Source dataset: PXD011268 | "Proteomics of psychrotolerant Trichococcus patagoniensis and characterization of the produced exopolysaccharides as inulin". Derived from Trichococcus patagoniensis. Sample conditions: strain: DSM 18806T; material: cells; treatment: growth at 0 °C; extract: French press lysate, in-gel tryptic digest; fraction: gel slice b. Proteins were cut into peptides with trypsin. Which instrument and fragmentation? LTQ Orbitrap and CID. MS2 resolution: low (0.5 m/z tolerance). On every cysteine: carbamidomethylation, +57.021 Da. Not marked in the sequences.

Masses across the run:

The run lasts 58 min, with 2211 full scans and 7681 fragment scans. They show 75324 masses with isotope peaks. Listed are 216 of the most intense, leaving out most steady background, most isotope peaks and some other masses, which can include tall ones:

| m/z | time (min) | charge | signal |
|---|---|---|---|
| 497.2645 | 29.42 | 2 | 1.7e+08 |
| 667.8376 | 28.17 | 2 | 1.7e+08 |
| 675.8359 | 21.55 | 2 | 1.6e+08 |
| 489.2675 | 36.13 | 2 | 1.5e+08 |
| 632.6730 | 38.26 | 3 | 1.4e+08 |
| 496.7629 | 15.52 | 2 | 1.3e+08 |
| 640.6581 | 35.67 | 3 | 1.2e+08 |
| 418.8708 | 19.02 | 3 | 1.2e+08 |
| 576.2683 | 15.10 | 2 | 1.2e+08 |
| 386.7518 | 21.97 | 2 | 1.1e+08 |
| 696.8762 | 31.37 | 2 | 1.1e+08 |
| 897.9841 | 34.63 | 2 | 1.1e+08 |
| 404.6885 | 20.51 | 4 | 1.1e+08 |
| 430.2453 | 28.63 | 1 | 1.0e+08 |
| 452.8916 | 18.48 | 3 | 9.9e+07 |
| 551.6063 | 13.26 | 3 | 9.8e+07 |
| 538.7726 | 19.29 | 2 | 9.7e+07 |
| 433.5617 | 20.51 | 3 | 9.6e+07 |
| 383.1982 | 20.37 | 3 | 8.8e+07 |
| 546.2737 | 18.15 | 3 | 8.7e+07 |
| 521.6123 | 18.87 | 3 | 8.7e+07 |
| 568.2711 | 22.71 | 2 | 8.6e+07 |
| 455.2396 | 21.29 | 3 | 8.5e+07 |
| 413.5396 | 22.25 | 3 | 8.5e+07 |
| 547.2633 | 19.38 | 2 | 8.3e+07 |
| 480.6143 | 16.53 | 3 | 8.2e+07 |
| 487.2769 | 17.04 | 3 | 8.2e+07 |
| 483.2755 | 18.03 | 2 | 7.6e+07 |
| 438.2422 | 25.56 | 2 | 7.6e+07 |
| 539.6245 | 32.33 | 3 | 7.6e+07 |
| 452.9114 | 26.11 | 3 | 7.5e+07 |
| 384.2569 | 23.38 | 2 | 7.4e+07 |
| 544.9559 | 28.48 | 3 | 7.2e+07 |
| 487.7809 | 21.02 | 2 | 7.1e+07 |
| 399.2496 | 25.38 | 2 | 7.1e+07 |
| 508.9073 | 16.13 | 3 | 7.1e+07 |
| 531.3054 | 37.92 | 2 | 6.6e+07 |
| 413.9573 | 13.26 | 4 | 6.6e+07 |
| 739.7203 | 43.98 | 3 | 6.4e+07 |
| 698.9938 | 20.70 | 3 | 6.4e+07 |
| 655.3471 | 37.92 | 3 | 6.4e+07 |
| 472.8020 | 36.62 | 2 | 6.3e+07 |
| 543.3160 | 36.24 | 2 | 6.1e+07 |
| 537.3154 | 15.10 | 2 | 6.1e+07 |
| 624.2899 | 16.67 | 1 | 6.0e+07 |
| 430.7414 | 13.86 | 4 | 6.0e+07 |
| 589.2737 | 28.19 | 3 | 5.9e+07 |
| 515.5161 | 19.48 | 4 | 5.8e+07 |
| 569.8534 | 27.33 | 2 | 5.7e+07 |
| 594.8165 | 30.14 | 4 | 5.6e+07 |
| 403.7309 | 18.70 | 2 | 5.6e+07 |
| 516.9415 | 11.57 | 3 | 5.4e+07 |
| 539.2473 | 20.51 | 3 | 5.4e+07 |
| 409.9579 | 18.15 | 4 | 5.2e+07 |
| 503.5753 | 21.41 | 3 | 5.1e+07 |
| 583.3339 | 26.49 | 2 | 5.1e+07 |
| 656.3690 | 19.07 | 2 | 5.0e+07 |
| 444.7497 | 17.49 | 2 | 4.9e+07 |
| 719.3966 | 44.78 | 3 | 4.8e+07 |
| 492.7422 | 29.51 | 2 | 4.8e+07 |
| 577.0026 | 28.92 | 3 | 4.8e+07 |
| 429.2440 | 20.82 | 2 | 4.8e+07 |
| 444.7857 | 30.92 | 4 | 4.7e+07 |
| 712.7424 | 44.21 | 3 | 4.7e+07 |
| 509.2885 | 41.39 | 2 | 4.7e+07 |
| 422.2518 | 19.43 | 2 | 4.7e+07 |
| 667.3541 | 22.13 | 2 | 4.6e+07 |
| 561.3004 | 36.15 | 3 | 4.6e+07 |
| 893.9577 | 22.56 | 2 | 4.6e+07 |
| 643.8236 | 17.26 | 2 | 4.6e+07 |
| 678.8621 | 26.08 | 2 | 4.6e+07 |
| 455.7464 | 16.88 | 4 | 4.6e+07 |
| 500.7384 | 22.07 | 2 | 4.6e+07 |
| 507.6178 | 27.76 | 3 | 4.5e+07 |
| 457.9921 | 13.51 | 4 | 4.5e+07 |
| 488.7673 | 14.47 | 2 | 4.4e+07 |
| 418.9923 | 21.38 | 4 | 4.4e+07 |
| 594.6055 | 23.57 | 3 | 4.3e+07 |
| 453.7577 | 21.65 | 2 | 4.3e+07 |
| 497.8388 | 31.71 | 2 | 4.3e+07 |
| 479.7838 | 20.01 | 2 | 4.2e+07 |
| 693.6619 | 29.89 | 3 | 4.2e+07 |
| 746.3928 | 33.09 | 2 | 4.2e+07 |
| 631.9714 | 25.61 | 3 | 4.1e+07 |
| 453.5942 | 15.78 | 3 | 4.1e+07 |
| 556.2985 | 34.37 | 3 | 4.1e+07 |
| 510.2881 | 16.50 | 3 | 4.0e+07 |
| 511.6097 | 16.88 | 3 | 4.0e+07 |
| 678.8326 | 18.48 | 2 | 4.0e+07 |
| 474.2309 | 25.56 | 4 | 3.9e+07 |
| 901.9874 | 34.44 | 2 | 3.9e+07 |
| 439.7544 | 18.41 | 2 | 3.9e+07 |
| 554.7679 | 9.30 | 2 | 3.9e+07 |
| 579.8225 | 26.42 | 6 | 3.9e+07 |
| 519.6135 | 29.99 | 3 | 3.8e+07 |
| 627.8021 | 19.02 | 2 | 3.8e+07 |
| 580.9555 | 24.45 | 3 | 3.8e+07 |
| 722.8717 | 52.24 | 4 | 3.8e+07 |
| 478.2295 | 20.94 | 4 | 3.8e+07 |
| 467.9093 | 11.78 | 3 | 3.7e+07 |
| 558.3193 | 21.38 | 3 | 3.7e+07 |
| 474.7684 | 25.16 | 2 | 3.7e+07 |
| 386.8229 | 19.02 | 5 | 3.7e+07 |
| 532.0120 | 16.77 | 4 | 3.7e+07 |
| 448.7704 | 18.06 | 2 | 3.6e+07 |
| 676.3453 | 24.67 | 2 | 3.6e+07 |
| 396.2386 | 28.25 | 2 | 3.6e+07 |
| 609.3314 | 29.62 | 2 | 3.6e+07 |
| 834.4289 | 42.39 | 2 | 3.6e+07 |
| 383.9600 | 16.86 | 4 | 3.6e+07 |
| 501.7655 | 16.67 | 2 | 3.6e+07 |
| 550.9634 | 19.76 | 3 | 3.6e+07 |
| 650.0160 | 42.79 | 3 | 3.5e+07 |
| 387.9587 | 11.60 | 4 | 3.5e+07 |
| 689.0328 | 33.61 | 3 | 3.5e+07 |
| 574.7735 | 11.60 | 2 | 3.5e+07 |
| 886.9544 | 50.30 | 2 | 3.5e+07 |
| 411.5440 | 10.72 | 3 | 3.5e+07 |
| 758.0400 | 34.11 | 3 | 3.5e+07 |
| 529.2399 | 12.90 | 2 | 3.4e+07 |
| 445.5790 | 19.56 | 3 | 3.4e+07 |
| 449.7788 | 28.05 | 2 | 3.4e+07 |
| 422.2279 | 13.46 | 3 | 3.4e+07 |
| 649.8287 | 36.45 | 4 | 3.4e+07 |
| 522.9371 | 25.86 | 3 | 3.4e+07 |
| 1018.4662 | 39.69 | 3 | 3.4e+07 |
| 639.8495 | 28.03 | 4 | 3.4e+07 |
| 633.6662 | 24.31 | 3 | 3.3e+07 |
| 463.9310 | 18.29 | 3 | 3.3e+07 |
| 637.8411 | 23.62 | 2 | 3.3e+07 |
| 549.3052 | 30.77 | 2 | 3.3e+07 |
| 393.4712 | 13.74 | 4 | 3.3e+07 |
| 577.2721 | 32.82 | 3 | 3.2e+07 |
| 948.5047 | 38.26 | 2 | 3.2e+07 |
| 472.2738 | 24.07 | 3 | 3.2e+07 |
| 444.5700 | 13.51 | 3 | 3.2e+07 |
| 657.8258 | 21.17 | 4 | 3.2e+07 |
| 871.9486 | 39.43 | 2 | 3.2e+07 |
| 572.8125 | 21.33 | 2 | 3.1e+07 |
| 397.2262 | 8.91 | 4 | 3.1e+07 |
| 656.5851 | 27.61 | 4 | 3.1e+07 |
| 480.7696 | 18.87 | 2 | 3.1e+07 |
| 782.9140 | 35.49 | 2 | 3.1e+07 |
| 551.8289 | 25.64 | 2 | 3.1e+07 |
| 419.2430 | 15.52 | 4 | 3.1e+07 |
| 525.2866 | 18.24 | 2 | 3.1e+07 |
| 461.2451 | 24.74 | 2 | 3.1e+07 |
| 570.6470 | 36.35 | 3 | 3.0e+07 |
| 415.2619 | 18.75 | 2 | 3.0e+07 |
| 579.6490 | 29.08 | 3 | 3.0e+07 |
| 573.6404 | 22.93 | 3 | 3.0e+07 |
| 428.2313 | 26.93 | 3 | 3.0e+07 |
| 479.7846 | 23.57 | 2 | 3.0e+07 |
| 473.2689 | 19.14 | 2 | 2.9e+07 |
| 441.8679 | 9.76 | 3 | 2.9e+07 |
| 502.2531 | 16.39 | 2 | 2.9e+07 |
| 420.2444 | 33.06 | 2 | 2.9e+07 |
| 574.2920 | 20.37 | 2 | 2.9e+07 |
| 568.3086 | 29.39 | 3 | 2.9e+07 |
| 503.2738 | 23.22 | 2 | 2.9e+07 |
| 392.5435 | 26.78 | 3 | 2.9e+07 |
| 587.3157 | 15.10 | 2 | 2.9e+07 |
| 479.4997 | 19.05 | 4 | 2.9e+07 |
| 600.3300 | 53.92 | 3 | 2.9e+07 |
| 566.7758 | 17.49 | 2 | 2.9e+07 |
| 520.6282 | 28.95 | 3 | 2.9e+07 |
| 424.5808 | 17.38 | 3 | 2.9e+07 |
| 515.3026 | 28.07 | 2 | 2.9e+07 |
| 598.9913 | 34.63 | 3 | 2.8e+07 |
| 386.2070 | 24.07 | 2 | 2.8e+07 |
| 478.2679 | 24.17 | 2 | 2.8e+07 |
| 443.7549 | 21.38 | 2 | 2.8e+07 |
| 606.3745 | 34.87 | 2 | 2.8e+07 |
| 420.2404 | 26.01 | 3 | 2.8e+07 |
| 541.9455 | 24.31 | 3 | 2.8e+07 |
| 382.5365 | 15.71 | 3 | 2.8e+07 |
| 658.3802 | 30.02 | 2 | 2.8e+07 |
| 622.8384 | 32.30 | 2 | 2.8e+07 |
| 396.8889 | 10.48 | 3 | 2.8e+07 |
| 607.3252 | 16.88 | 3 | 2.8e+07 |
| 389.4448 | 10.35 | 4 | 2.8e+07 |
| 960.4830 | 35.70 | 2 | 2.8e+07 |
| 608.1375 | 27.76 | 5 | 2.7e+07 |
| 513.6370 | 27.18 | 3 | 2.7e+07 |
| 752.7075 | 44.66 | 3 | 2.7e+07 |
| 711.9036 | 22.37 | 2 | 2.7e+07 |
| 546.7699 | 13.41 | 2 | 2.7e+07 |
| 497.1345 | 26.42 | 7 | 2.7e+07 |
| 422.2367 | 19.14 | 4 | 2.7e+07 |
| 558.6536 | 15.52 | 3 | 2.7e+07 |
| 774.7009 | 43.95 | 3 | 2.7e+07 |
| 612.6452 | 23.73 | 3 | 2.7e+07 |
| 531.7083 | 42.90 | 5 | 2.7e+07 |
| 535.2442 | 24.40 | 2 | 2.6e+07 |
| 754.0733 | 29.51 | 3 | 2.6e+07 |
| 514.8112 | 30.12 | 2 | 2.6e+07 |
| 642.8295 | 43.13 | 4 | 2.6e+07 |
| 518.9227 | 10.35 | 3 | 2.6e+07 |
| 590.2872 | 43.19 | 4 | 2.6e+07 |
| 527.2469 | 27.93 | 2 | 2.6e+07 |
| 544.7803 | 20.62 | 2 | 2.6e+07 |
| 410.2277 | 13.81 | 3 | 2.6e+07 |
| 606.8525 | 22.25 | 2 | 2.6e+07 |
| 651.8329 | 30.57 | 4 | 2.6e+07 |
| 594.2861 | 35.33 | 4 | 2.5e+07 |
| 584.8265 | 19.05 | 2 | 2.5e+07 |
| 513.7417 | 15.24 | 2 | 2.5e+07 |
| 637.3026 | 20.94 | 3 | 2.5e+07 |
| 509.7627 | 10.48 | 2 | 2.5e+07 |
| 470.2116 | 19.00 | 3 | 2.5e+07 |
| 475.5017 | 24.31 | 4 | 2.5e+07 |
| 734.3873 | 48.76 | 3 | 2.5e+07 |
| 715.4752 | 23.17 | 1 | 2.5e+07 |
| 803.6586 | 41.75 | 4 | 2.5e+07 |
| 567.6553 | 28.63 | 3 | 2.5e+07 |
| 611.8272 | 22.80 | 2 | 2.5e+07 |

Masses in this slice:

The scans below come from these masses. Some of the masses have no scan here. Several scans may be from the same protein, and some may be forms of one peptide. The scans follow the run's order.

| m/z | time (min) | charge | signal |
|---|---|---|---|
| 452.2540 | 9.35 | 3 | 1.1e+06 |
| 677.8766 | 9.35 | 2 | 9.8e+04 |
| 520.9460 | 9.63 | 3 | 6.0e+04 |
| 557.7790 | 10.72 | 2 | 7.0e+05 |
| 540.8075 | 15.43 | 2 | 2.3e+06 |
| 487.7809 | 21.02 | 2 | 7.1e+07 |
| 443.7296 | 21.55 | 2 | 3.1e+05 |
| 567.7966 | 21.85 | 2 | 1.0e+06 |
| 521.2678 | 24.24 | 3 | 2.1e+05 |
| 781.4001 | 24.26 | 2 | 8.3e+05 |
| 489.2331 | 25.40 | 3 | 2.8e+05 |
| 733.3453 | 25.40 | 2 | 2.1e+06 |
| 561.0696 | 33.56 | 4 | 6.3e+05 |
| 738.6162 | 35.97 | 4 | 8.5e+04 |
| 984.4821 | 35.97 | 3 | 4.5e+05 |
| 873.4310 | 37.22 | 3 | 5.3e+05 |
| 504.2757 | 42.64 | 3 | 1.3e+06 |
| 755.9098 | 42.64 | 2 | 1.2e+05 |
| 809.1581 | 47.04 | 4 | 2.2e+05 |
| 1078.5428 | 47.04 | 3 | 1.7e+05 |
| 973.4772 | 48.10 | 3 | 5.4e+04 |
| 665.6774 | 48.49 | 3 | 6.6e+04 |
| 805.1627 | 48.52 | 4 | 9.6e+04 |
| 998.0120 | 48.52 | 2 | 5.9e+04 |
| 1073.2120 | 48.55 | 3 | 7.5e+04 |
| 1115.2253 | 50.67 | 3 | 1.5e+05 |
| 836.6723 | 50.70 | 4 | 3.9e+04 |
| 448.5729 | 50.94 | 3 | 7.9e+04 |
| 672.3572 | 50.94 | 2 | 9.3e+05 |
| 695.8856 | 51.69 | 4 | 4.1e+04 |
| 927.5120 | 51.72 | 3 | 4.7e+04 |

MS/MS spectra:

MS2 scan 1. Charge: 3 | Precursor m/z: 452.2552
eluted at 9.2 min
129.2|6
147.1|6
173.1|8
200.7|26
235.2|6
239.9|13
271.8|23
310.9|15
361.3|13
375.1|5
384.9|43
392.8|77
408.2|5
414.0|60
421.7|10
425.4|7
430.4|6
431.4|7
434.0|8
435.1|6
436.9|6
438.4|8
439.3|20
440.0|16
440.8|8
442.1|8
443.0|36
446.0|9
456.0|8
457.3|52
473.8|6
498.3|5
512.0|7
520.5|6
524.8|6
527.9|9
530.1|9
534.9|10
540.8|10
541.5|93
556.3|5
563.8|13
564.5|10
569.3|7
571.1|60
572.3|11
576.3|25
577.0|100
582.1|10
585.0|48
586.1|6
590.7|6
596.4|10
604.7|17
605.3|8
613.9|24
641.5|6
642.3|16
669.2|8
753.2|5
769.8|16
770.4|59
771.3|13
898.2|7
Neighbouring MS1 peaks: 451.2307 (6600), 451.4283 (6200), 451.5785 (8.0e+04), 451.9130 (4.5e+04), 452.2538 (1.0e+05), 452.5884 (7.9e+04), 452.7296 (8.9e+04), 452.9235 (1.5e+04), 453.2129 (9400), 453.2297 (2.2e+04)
Rank 1: DAIRDAQKPAAAK
Chance of being right: 99%
Lower-ranked matches: none
Source protein: Superfamily II DNA/RNA helicase (C8U37_11046, A0A2T5IJX8)
What each peak is:
m/z 147.1: y1
m/z 457.3: y5
m/z 392.8: y8++
m/z 585.0: y11++
m/z 414.0: y12+++
m/z 456.0: b4
m/z 571.1: b5
m/z 642.3: b6
m/z 770.4: b7
m/z 498.3: b9++
m/z 569.3: b11++
m/z 604.7: b12++
m/z 524.8: b10-H2O++
m/z 439.3: b4-NH3 or y5-H2O
m/z 771.3: b7 M+1

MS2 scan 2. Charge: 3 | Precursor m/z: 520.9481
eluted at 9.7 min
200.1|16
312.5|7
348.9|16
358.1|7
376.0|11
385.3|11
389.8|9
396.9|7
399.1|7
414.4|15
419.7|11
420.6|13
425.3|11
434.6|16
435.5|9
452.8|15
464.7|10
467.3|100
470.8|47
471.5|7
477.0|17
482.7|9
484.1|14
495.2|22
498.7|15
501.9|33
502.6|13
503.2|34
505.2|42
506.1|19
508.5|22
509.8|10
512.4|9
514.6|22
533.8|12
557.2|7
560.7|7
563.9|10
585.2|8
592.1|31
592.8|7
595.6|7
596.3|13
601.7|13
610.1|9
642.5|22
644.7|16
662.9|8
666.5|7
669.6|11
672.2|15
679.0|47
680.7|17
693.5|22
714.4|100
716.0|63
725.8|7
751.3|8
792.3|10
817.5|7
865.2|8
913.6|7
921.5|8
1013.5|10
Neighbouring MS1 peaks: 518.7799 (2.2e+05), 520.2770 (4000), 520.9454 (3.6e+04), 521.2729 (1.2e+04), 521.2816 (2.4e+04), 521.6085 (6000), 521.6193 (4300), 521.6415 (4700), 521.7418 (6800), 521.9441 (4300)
Rank 1: none found

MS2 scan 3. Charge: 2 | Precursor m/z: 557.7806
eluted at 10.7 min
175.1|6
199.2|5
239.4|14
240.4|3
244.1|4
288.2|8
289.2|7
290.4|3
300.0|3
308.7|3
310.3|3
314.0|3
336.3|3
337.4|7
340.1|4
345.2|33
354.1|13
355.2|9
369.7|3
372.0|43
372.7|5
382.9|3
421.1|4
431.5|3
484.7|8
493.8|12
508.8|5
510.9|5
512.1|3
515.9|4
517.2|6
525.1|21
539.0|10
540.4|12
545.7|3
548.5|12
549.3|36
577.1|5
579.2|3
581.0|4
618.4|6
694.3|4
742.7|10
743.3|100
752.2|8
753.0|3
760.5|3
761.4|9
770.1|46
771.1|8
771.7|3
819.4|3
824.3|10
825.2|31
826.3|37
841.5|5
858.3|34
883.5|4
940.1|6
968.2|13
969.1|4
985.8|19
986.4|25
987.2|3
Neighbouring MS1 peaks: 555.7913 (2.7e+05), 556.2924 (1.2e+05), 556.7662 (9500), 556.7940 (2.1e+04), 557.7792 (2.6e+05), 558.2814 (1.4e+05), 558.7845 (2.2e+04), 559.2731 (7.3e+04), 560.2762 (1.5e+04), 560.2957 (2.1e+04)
Rank 1: KQDPEGDLGR
Chance of being right: 99%
Lower-ranked matches: none
Source protein: LytR family transcriptional attenuator (C8U37_102135, A0A2T5IQC6)
What each peak is:
m/z 175.1: y1
m/z 345.2: y3
m/z 517.2: y5
m/z 743.3: y7
m/z 858.3: y8
m/z 986.4: y9
m/z 493.8: y9++
m/z 372.0: b3
m/z 770.1: b7
m/z 354.1: b3-H2O
m/z 752.2: b7-H2O
m/z 548.5: parent-H2O++
m/z 753.0: b7-H2O M+1
m/z 771.1: b7 M+1

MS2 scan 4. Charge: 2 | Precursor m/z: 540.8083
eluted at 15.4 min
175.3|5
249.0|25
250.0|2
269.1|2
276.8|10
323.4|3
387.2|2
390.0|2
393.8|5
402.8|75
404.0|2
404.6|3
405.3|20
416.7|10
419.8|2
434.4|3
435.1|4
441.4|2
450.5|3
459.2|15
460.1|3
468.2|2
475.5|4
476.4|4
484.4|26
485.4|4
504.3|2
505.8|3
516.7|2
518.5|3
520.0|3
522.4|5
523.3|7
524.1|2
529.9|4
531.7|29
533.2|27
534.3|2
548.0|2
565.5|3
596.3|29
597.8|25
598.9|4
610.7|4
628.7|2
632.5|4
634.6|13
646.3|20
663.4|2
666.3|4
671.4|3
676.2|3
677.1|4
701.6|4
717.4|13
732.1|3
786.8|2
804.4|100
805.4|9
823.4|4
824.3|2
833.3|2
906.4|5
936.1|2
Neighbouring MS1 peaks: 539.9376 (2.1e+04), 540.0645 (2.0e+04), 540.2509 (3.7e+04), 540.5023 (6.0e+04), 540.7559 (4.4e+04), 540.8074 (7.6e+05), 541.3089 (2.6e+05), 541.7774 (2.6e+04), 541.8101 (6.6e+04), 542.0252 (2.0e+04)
Rank 1: YISALKTER
Chance of being right: 99%
Lower-ranked matches: none
Source protein: 6-phosphogluconate dehydrogenase, decarboxylating (C8U37_10721, A0A2T5ILF1)
What each peak is:
m/z 405.3: y3
m/z 533.2: y4
m/z 646.3: y5
m/z 717.4: y6
m/z 804.4: y7
m/z 402.8: y7++
m/z 459.2: y8++
m/z 435.1: b4
m/z 676.2: b6
m/z 906.4: b8
m/z 387.2: y3-H2O
m/z 249.0: a2
m/z 531.7: parent-H2O++
m/z 534.3: y4 M+1
m/z 805.4: y7 M+1

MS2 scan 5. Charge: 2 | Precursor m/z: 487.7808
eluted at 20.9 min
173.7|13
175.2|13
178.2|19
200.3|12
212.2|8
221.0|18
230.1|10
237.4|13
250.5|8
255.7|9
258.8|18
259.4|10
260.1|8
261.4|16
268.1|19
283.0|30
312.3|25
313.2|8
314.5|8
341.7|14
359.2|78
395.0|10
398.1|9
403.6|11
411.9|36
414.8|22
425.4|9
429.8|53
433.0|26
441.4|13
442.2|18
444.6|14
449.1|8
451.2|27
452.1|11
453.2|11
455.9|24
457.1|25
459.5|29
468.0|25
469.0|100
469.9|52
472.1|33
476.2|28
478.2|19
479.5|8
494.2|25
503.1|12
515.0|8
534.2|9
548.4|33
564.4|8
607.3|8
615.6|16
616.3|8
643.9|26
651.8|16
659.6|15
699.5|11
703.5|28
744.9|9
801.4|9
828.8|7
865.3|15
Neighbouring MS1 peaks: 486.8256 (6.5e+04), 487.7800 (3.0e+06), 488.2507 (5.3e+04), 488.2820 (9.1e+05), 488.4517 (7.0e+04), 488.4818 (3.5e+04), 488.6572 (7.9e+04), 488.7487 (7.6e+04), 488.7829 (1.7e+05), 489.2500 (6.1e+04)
Rank 1: unknown

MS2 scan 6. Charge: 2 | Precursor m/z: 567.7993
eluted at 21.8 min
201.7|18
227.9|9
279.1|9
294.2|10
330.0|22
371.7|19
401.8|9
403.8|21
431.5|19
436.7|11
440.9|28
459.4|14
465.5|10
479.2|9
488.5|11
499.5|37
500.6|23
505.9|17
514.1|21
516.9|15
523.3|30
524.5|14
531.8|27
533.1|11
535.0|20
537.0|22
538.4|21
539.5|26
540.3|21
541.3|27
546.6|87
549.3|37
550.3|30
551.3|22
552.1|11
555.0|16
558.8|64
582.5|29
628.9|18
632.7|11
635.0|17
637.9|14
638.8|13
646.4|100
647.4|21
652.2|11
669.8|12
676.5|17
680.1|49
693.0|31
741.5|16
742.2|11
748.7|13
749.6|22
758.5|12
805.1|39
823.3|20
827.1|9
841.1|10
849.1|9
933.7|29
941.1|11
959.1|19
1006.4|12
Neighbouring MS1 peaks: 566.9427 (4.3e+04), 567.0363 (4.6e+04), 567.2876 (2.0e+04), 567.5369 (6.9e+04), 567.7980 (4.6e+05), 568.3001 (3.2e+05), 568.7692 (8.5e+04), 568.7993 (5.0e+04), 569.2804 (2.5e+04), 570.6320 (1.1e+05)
Rank 1: NSGAEGLLVM[Oxidation]K
Chance of being right: 98%
Lower-ranked matches: none
Source protein: DhaL domain-containing protein (C8U37_1079, A0A2T5ILD7)
What each peak is:
m/z 294.2: y2
m/z 805.1: y7
m/z 330.0: b4
m/z 742.2: b8
m/z 823.3: b9-H2O
m/z 558.8: parent-H2O++

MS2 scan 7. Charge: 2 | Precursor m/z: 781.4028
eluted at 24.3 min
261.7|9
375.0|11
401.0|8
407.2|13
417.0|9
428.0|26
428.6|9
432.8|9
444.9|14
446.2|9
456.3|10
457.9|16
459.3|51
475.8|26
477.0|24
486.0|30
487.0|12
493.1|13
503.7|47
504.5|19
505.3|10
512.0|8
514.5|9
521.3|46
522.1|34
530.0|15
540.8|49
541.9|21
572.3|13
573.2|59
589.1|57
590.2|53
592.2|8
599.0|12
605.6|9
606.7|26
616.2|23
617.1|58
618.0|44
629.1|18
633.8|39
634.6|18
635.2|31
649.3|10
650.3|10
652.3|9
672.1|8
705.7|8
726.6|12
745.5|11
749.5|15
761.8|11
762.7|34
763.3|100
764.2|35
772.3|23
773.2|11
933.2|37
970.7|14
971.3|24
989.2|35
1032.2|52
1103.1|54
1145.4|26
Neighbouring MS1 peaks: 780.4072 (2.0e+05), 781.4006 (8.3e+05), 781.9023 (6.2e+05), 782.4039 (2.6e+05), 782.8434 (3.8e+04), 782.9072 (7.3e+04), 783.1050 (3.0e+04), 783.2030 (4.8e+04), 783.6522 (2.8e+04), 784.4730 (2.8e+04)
Rank 1: SDTIIVCTVNPNTK
Chance of being right: 99%
Lower-ranked matches: none
Source protein: LytR family transcriptional attenuator (C8U37_102135, A0A2T5IQC6)
What each peak is:
m/z 459.3: y4
m/z 573.2: y5
m/z 672.1: y6
m/z 933.2: y8
m/z 1032.2: y9
m/z 1145.4: y10
m/z 417.0: b4
m/z 530.0: b5
m/z 629.1: b6
m/z 989.2: b9
m/z 512.0: b5-H2O
m/z 971.3: b9-H2O
m/z 772.3: parent-H2O++

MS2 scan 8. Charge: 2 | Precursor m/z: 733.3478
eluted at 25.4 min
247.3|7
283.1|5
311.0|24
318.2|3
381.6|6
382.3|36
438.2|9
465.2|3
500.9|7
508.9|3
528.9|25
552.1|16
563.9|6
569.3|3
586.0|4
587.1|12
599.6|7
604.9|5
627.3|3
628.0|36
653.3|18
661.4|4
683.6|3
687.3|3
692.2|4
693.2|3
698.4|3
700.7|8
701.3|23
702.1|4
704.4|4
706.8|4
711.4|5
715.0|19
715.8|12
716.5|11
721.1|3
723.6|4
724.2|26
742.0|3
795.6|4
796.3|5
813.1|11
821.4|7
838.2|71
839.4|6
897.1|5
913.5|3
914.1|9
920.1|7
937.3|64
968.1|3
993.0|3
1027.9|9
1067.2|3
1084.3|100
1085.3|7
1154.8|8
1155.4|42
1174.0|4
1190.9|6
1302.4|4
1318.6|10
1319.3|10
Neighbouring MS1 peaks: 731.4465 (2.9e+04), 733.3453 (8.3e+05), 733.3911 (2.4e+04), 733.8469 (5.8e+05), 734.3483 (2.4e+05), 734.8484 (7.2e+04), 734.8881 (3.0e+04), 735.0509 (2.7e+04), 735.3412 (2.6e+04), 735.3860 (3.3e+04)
Rank 1: M[Oxidation]YAFVNATNYQK
Chance of being right: 99%
Lower-ranked matches: none
Source protein: CvpA family protein (C8U37_10541, A0A2T5IMU3)
What each peak is:
m/z 438.2: y3
m/z 552.1: y4
m/z 653.3: y5
m/z 838.2: y7
m/z 937.3: y8
m/z 1084.3: y9
m/z 1155.4: y10
m/z 1318.6: y11
m/z 311.0: b2
m/z 382.3: b3
m/z 528.9: b4
m/z 628.0: b5
m/z 742.0: b6
m/z 813.1: b7
m/z 914.1: b8
m/z 1319.3: b11
m/z 821.4: y7-NH3
m/z 796.3: b7-NH3
m/z 897.1: b8-NH3
m/z 1302.4: b11-NH3
m/z 283.1: a2
m/z 839.4: y7 M+1
m/z 1085.3: y9 M+1

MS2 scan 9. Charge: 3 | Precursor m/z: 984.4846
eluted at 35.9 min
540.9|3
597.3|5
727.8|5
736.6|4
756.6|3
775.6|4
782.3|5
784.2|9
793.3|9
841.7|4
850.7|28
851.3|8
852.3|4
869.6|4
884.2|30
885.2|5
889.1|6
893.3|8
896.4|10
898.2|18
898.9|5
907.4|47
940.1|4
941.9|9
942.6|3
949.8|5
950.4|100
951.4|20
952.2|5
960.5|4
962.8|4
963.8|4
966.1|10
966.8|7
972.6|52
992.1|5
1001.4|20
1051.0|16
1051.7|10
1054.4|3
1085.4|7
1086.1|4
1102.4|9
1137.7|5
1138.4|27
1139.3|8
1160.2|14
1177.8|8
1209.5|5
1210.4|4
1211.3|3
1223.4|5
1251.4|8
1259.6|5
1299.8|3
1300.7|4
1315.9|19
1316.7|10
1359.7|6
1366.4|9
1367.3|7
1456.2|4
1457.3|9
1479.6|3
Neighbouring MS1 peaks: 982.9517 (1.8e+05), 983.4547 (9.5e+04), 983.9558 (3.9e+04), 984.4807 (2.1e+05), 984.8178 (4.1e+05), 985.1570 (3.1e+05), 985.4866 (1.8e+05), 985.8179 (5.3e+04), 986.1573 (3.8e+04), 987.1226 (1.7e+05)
Rank 1: FGDSVTTDHISPAGSIDISTPAGQYLSSK
Chance of being right: 99%
Lower-ranked matches: none
Source protein: Aconitate hydratase (C8U37_101223, A0A2T5IRD3)
What each peak is:
m/z 597.3: y5
m/z 782.3: y7
m/z 950.4: y9
m/z 1138.4: y11
m/z 1251.4: y12
m/z 1366.4: y13
m/z 1479.6: y14
m/z 896.4: y18++
m/z 1223.4: y24++
m/z 1160.2: b11
m/z 736.6: b15++
m/z 793.3: b16++
m/z 850.7: b17++
m/z 907.4: b18++
m/z 1001.4: b20++
m/z 1085.4: b22++
m/z 1177.8: b24++
m/z 1259.6: b25++
m/z 1315.9: b26++
m/z 898.2: b18-H2O++
m/z 941.9: b19-H2O++
m/z 784.2: b16-H2O++ or y15++
m/z 951.4: y9 M+1
m/z 1139.3: y11 M+1
m/z 1367.3: y13 M+1

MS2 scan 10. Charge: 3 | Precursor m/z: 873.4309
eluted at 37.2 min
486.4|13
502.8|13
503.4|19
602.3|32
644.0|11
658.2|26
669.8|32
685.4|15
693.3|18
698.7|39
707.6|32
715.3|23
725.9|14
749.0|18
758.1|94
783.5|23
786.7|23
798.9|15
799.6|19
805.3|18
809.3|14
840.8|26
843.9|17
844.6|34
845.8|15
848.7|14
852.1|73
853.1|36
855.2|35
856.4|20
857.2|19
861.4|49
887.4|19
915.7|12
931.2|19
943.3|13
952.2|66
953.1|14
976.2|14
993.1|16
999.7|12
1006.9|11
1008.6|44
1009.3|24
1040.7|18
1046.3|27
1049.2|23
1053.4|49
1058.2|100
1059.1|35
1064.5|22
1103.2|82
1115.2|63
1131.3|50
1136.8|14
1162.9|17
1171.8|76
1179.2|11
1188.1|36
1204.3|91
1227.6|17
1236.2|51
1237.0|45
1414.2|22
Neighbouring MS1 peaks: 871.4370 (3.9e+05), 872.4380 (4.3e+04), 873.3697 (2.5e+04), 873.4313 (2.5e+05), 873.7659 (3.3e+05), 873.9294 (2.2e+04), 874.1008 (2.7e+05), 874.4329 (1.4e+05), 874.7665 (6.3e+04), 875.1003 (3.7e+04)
Rank 1: ADGIPHYVTVDM[Oxidation]VTGDSELVNLEK
Chance of being right: 99%
Lower-ranked matches: none
Source protein: CvpA family protein (C8U37_10541, A0A2T5IMU3)
What each peak is:
m/z 602.3: y5
m/z 715.3: y6
m/z 931.2: y8
m/z 1046.3: y9
m/z 1103.2: y10
m/z 1204.3: y11
m/z 725.9: y13++
m/z 783.5: y14++
m/z 1131.3: y20++
m/z 1188.1: y21++
m/z 1053.4: b10
m/z 658.2: b12++
m/z 707.6: b13++
m/z 758.1: b14++
m/z 786.7: b15++
m/z 952.2: b18++
m/z 1008.6: b19++
m/z 1058.2: b20++
m/z 1115.2: b21++
m/z 1171.8: b22++
m/z 1236.2: b23++
m/z 943.3: b18-H2O++
m/z 1162.9: b22-H2O++
m/z 1227.6: b23-H2O++
m/z 844.6: b16++ or y7

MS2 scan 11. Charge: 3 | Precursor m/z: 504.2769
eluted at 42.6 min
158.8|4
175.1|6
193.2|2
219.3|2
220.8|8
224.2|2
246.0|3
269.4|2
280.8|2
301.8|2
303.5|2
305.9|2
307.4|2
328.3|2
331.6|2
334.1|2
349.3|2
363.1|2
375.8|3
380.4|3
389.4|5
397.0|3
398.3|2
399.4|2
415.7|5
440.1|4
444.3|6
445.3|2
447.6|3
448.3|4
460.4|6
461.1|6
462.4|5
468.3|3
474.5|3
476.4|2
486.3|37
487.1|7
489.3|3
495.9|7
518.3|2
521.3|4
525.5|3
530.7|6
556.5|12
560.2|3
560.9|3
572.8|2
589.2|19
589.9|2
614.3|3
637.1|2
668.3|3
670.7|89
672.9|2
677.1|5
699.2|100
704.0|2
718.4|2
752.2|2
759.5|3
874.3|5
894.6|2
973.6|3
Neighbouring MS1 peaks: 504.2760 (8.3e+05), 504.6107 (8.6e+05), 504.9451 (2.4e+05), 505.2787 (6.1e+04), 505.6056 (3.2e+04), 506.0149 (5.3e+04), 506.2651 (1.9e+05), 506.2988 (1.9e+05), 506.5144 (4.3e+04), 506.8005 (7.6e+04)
Rank 1: IGYGFVDWLQKGK
Chance of being right: 99%
Lower-ranked matches: none
Source protein: Phosphomannomutase (C8U37_10129, A0A2T5IQT0)
What each peak is:
m/z 460.4: y4
m/z 759.5: y6
m/z 380.4: y6++
m/z 973.6: y8
m/z 560.9: y9++
m/z 589.2: y10++
m/z 670.7: y11++
m/z 699.2: y12++
m/z 556.5: y5-NH3

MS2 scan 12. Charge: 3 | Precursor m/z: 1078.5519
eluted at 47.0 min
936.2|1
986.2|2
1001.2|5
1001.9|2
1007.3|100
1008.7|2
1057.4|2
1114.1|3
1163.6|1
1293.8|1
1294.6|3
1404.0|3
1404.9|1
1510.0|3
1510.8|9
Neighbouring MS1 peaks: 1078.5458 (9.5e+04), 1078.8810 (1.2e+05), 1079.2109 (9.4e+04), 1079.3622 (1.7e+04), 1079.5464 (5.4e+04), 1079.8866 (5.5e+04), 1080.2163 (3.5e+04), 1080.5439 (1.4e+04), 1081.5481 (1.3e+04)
Rank 1: TLPDGYNM[Oxidation]VLNEEANNVSQGEKQLLTIAR
Chance of being right: 90%
Lower-ranked matches: none
Source protein: ATP-binding cassette subfamily B protein (C8U37_103171, A0A2T5IPM7)
What each peak is:
m/z 1057.4: y19++
m/z 1114.1: y20++
m/z 1294.6: y23++
m/z 1404.0: y25++
m/z 1007.3: b9 or y27+++

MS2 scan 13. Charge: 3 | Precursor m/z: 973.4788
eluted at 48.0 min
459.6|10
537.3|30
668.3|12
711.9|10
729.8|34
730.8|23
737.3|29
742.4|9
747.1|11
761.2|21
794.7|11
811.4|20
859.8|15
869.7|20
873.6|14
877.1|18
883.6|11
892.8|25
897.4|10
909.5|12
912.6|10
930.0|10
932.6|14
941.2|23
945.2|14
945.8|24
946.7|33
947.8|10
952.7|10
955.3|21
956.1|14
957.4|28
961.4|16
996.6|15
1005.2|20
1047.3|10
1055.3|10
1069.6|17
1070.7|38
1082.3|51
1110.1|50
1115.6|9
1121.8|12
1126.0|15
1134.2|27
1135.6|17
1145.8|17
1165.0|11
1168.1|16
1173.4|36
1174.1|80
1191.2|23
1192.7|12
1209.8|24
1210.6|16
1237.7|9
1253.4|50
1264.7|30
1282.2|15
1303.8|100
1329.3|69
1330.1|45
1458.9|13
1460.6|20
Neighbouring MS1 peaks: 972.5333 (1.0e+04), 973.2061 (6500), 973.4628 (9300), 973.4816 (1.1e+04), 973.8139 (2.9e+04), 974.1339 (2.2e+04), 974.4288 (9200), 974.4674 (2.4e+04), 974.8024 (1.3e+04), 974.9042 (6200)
Rank 1: IFEFLEEEEETVSEAKIEM[Oxidation]ATAEVK selected as M+1
Chance of being right: 99%
Lower-ranked matches: none
Source protein: ATP-binding cassette subfamily B protein (C8U37_103171, A0A2T5IPM7)
What each peak is:
m/z 1135.6: y10
m/z 668.3: y12++
m/z 711.9: y13++
m/z 941.2: y17++
m/z 1191.2: y21++
m/z 794.7: y21+++
m/z 1264.7: y22++
m/z 1329.3: y23++
m/z 537.3: b4

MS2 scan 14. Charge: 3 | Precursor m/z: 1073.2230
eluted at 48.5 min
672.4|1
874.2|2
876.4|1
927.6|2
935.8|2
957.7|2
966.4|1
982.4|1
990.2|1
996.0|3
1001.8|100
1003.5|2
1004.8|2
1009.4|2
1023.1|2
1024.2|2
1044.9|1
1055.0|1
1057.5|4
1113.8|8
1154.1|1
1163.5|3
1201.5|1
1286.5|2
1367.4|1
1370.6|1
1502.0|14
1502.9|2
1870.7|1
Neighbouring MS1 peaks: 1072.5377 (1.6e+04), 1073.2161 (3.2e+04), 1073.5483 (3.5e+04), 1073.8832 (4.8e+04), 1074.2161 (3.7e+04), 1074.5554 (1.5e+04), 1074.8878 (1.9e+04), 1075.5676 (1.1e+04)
Rank 1: TLPDGYNMVLNEEANNVSQGEKQLLTIAR
Chance of being right: 90%
Lower-ranked matches: none
Source protein: ATP-binding cassette subfamily B protein (C8U37_103171, A0A2T5IPM7)
What each peak is:
m/z 935.8: y17++
m/z 1057.5: y19++
m/z 1163.5: y21++
m/z 1286.5: y23++
m/z 1502.0: y27++
m/z 1001.8: y27+++
m/z 996.0: y27-H2O+++

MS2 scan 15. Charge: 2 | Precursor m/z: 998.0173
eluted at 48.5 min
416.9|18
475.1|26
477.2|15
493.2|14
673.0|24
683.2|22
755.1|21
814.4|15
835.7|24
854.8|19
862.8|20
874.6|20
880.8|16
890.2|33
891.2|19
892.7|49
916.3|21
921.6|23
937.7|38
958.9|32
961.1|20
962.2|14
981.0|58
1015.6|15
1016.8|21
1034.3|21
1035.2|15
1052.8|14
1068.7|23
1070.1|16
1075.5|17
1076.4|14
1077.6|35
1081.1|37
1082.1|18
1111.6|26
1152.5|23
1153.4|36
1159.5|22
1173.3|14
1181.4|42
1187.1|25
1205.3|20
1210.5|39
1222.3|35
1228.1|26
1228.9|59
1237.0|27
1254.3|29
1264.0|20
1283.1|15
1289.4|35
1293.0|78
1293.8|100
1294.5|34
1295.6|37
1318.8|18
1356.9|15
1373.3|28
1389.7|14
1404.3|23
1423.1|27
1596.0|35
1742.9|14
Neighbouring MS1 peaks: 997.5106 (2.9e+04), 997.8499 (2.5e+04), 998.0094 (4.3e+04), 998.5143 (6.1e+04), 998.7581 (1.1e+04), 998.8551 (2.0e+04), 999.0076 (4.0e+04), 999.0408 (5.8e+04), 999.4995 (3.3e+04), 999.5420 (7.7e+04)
Rank 1: TQGITSIIFDEVDTGVSGR
Chance of being right: 90%
Lower-ranked matches: none
Source protein: DNA repair protein RecN (C8U37_10989, A0A2T5IKI4)
What each peak is:
m/z 475.1: y5
m/z 1034.3: y10
m/z 1181.4: y11
m/z 1294.5: y12
m/z 1596.0: y15
m/z 854.8: y16++
m/z 814.4: b8
m/z 1389.7: y13-H2O
m/z 683.2: b7-H2O
m/z 1035.2: y10 M+1

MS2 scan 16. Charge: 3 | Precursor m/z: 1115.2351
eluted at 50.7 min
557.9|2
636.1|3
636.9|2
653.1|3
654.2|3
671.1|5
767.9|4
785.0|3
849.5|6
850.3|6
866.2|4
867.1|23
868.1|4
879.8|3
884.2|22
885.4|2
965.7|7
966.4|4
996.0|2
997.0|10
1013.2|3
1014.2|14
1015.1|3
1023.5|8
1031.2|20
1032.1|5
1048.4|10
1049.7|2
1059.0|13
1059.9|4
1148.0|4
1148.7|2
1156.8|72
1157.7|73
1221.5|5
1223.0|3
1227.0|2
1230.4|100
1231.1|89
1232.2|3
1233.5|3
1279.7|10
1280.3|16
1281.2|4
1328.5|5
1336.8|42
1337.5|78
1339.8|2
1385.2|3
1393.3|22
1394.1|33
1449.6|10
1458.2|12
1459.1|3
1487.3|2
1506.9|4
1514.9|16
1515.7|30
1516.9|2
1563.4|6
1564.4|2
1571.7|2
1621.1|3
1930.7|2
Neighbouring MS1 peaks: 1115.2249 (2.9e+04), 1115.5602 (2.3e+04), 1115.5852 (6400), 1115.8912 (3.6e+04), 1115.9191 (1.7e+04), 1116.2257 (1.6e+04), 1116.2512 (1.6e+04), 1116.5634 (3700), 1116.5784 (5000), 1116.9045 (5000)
Rank 1: NSLNEINVFPVADGDTGSNLSSTMHAIILDAK
Chance of being right: 99%
Lower-ranked matches: none
Source protein: DhaL domain-containing protein (C8U37_1079, A0A2T5ILD7)
What each peak is:
m/z 1023.5: y20++
m/z 1059.0: y21++
m/z 1156.8: y23++
m/z 1230.4: y24++
m/z 1280.3: y25++
m/z 1337.5: y26++
m/z 1394.1: y27++
m/z 1458.2: y28++
m/z 1515.7: y29++
m/z 1048.4: y30+++
m/z 884.2: b8
m/z 1336.8: b26++
m/z 1393.3: b27++

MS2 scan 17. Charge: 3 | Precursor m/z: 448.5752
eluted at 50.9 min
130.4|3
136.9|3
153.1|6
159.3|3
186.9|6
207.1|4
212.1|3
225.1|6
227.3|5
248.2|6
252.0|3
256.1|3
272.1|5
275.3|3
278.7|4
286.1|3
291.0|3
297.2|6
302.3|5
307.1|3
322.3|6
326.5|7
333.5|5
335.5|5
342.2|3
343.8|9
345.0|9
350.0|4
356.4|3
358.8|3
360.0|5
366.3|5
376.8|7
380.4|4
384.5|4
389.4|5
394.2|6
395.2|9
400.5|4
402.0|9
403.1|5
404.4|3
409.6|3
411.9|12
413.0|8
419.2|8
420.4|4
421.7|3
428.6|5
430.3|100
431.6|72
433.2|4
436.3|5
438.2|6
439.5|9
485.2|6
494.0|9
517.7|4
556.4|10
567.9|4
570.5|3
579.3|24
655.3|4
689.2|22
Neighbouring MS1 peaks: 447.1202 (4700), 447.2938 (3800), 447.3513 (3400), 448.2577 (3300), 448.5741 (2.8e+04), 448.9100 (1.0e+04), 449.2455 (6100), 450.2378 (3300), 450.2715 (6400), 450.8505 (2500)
Rank 1: VSPLEYVSFFR
Chance of being right: 90%
Lower-ranked matches: none
Source protein: CvpA family protein (C8U37_10541, A0A2T5IMU3)
What each peak is:
m/z 322.3: y2
m/z 556.4: y4
m/z 655.3: y5
m/z 579.3: y9++
m/z 689.2: b6
m/z 345.0: b6++
m/z 395.2: b7++

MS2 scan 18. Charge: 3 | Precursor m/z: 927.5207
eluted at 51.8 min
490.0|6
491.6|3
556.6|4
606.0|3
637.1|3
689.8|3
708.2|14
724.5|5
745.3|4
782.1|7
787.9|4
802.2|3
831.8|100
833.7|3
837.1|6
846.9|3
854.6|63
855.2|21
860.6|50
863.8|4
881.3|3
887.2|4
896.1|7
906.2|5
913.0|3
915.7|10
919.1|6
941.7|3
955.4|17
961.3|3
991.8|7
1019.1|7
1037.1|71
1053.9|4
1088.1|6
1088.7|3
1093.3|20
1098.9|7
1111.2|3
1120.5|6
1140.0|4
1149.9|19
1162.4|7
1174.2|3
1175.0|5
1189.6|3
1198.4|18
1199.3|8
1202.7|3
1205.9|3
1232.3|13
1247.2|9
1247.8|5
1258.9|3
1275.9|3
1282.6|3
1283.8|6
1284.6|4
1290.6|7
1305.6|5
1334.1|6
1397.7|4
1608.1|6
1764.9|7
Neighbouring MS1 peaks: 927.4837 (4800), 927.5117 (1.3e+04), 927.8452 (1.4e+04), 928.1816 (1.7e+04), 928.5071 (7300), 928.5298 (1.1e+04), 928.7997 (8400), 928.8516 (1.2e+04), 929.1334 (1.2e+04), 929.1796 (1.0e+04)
Rank 1: ISSPPLIYPSFYGIDISKSAELIAAK
Chance of being right: 99%
Lower-ranked matches: none
Source protein: Amidophosphoribosyltransferase (purF, A0A2T5IIH2)
What each peak is:
m/z 955.4: y18++
m/z 1037.1: y19++
m/z 1093.3: y20++
m/z 1149.9: y21++
m/z 1198.4: y22++
m/z 831.8: y23+++
m/z 1290.6: y24++
m/z 1202.7: b11
m/z 854.6: y16-H2O++
m/z 708.2: b7 or y14++

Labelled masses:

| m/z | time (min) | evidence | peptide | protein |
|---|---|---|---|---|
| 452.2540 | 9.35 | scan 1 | DAIRDAQKPAAAK | Superfamily II DNA/RNA helicase (A0A2T5IJX8) |
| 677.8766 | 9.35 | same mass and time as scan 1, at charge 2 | DAIRDAQKPAAAK | Superfamily II DNA/RNA helicase (A0A2T5IJX8) |
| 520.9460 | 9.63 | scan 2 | no label | - |
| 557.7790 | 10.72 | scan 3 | KQDPEGDLGR | LytR family transcriptional attenuator (A0A2T5IQC6) |
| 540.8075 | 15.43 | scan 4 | YISALKTER | 6-phosphogluconate dehydrogenase, decarboxylating (A0A2T5ILF1) |
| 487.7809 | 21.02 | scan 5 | no label | - |
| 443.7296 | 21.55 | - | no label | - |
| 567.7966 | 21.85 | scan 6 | NSGAEGLLVM[Oxidation]K | DhaL domain-containing protein (A0A2T5ILD7) |
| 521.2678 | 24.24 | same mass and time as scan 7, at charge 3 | SDTIIVCTVNPNTK | LytR family transcriptional attenuator (A0A2T5IQC6) |
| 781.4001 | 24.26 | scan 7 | SDTIIVCTVNPNTK | LytR family transcriptional attenuator (A0A2T5IQC6) |
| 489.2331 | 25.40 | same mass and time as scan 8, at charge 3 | M[Oxidation]YAFVNATNYQK | CvpA family protein (A0A2T5IMU3) |
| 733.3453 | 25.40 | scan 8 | M[Oxidation]YAFVNATNYQK | CvpA family protein (A0A2T5IMU3) |
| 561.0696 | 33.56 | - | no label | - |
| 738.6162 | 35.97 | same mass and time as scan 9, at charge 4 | FGDSVTTDHISPAGSIDISTPAGQYLSSK | Aconitate hydratase (A0A2T5IRD3) |
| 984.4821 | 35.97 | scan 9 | FGDSVTTDHISPAGSIDISTPAGQYLSSK | Aconitate hydratase (A0A2T5IRD3) |
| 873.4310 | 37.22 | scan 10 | ADGIPHYVTVDM[Oxidation]VTGDSELVNLEK | CvpA family protein (A0A2T5IMU3) |
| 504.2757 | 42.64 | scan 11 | IGYGFVDWLQKGK | Phosphomannomutase (A0A2T5IQT0) |
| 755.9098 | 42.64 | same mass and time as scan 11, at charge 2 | IGYGFVDWLQKGK | Phosphomannomutase (A0A2T5IQT0) |
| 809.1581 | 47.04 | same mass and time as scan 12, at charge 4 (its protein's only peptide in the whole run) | TLPDGYNM[Oxidation]VLNEEANNVSQGEKQLLTIAR | ATP-binding cassette subfamily B protein (A0A2T5IPM7) (rests on one peptide) |
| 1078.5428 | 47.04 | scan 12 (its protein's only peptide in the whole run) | TLPDGYNM[Oxidation]VLNEEANNVSQGEKQLLTIAR | ATP-binding cassette subfamily B protein (A0A2T5IPM7) (rests on one peptide) |
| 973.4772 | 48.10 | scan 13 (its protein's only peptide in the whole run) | IFEFLEEEEETVSEAKIEM[Oxidation]ATAEVK selected as M+1 | ATP-binding cassette subfamily B protein (A0A2T5IPM7) (rests on one peptide) |
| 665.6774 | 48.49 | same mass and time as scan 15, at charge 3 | TQGITSIIFDEVDTGVSGR | DNA repair protein RecN (A0A2T5IKI4) |
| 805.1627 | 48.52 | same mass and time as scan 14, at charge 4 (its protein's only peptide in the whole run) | TLPDGYNMVLNEEANNVSQGEKQLLTIAR | ATP-binding cassette subfamily B protein (A0A2T5IPM7) (rests on one peptide) |
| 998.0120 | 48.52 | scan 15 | TQGITSIIFDEVDTGVSGR | DNA repair protein RecN (A0A2T5IKI4) |
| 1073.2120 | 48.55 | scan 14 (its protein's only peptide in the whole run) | TLPDGYNMVLNEEANNVSQGEKQLLTIAR | ATP-binding cassette subfamily B protein (A0A2T5IPM7) (rests on one peptide) |
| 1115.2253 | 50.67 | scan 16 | NSLNEINVFPVADGDTGSNLSSTMHAIILDAK | DhaL domain-containing protein (A0A2T5ILD7) |
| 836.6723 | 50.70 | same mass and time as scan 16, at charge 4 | NSLNEINVFPVADGDTGSNLSSTMHAIILDAK | DhaL domain-containing protein (A0A2T5ILD7) |
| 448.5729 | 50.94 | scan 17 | VSPLEYVSFFR | CvpA family protein (A0A2T5IMU3) |
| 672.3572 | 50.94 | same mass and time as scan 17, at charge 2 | VSPLEYVSFFR | CvpA family protein (A0A2T5IMU3) |
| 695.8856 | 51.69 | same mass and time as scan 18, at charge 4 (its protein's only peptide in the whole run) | ISSPPLIYPSFYGIDISKSAELIAAK | purF (rests on one peptide) |
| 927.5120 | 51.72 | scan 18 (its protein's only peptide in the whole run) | ISSPPLIYPSFYGIDISKSAELIAAK | purF (rests on one peptide) |

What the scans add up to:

- Scans 3 and 7: 2 peptides of LytR family transcriptional attenuator (C8U37_102135, A0A2T5IQC6). These scans cover residues 92-105 and 218-227 of its 406 residues.
- Scans 6 and 16: 2 peptides of DhaL domain-containing protein (C8U37_1079, A0A2T5ILD7). These scans cover residues 27-58 and 432-442 of its 597 residues.
- Scans 8, 10 and 17: 3 peptides of CvpA family protein (C8U37_10541, A0A2T5IMU3). These scans cover residues 160-170, 176-199 and 415-426 of its 525 residues.
- Scans 12, 13 and 14: 2 peptides of ATP-binding cassette subfamily B protein (C8U37_103171, A0A2T5IPM7). These scans cover residues 353-377 and 501-529 of its 620 residues.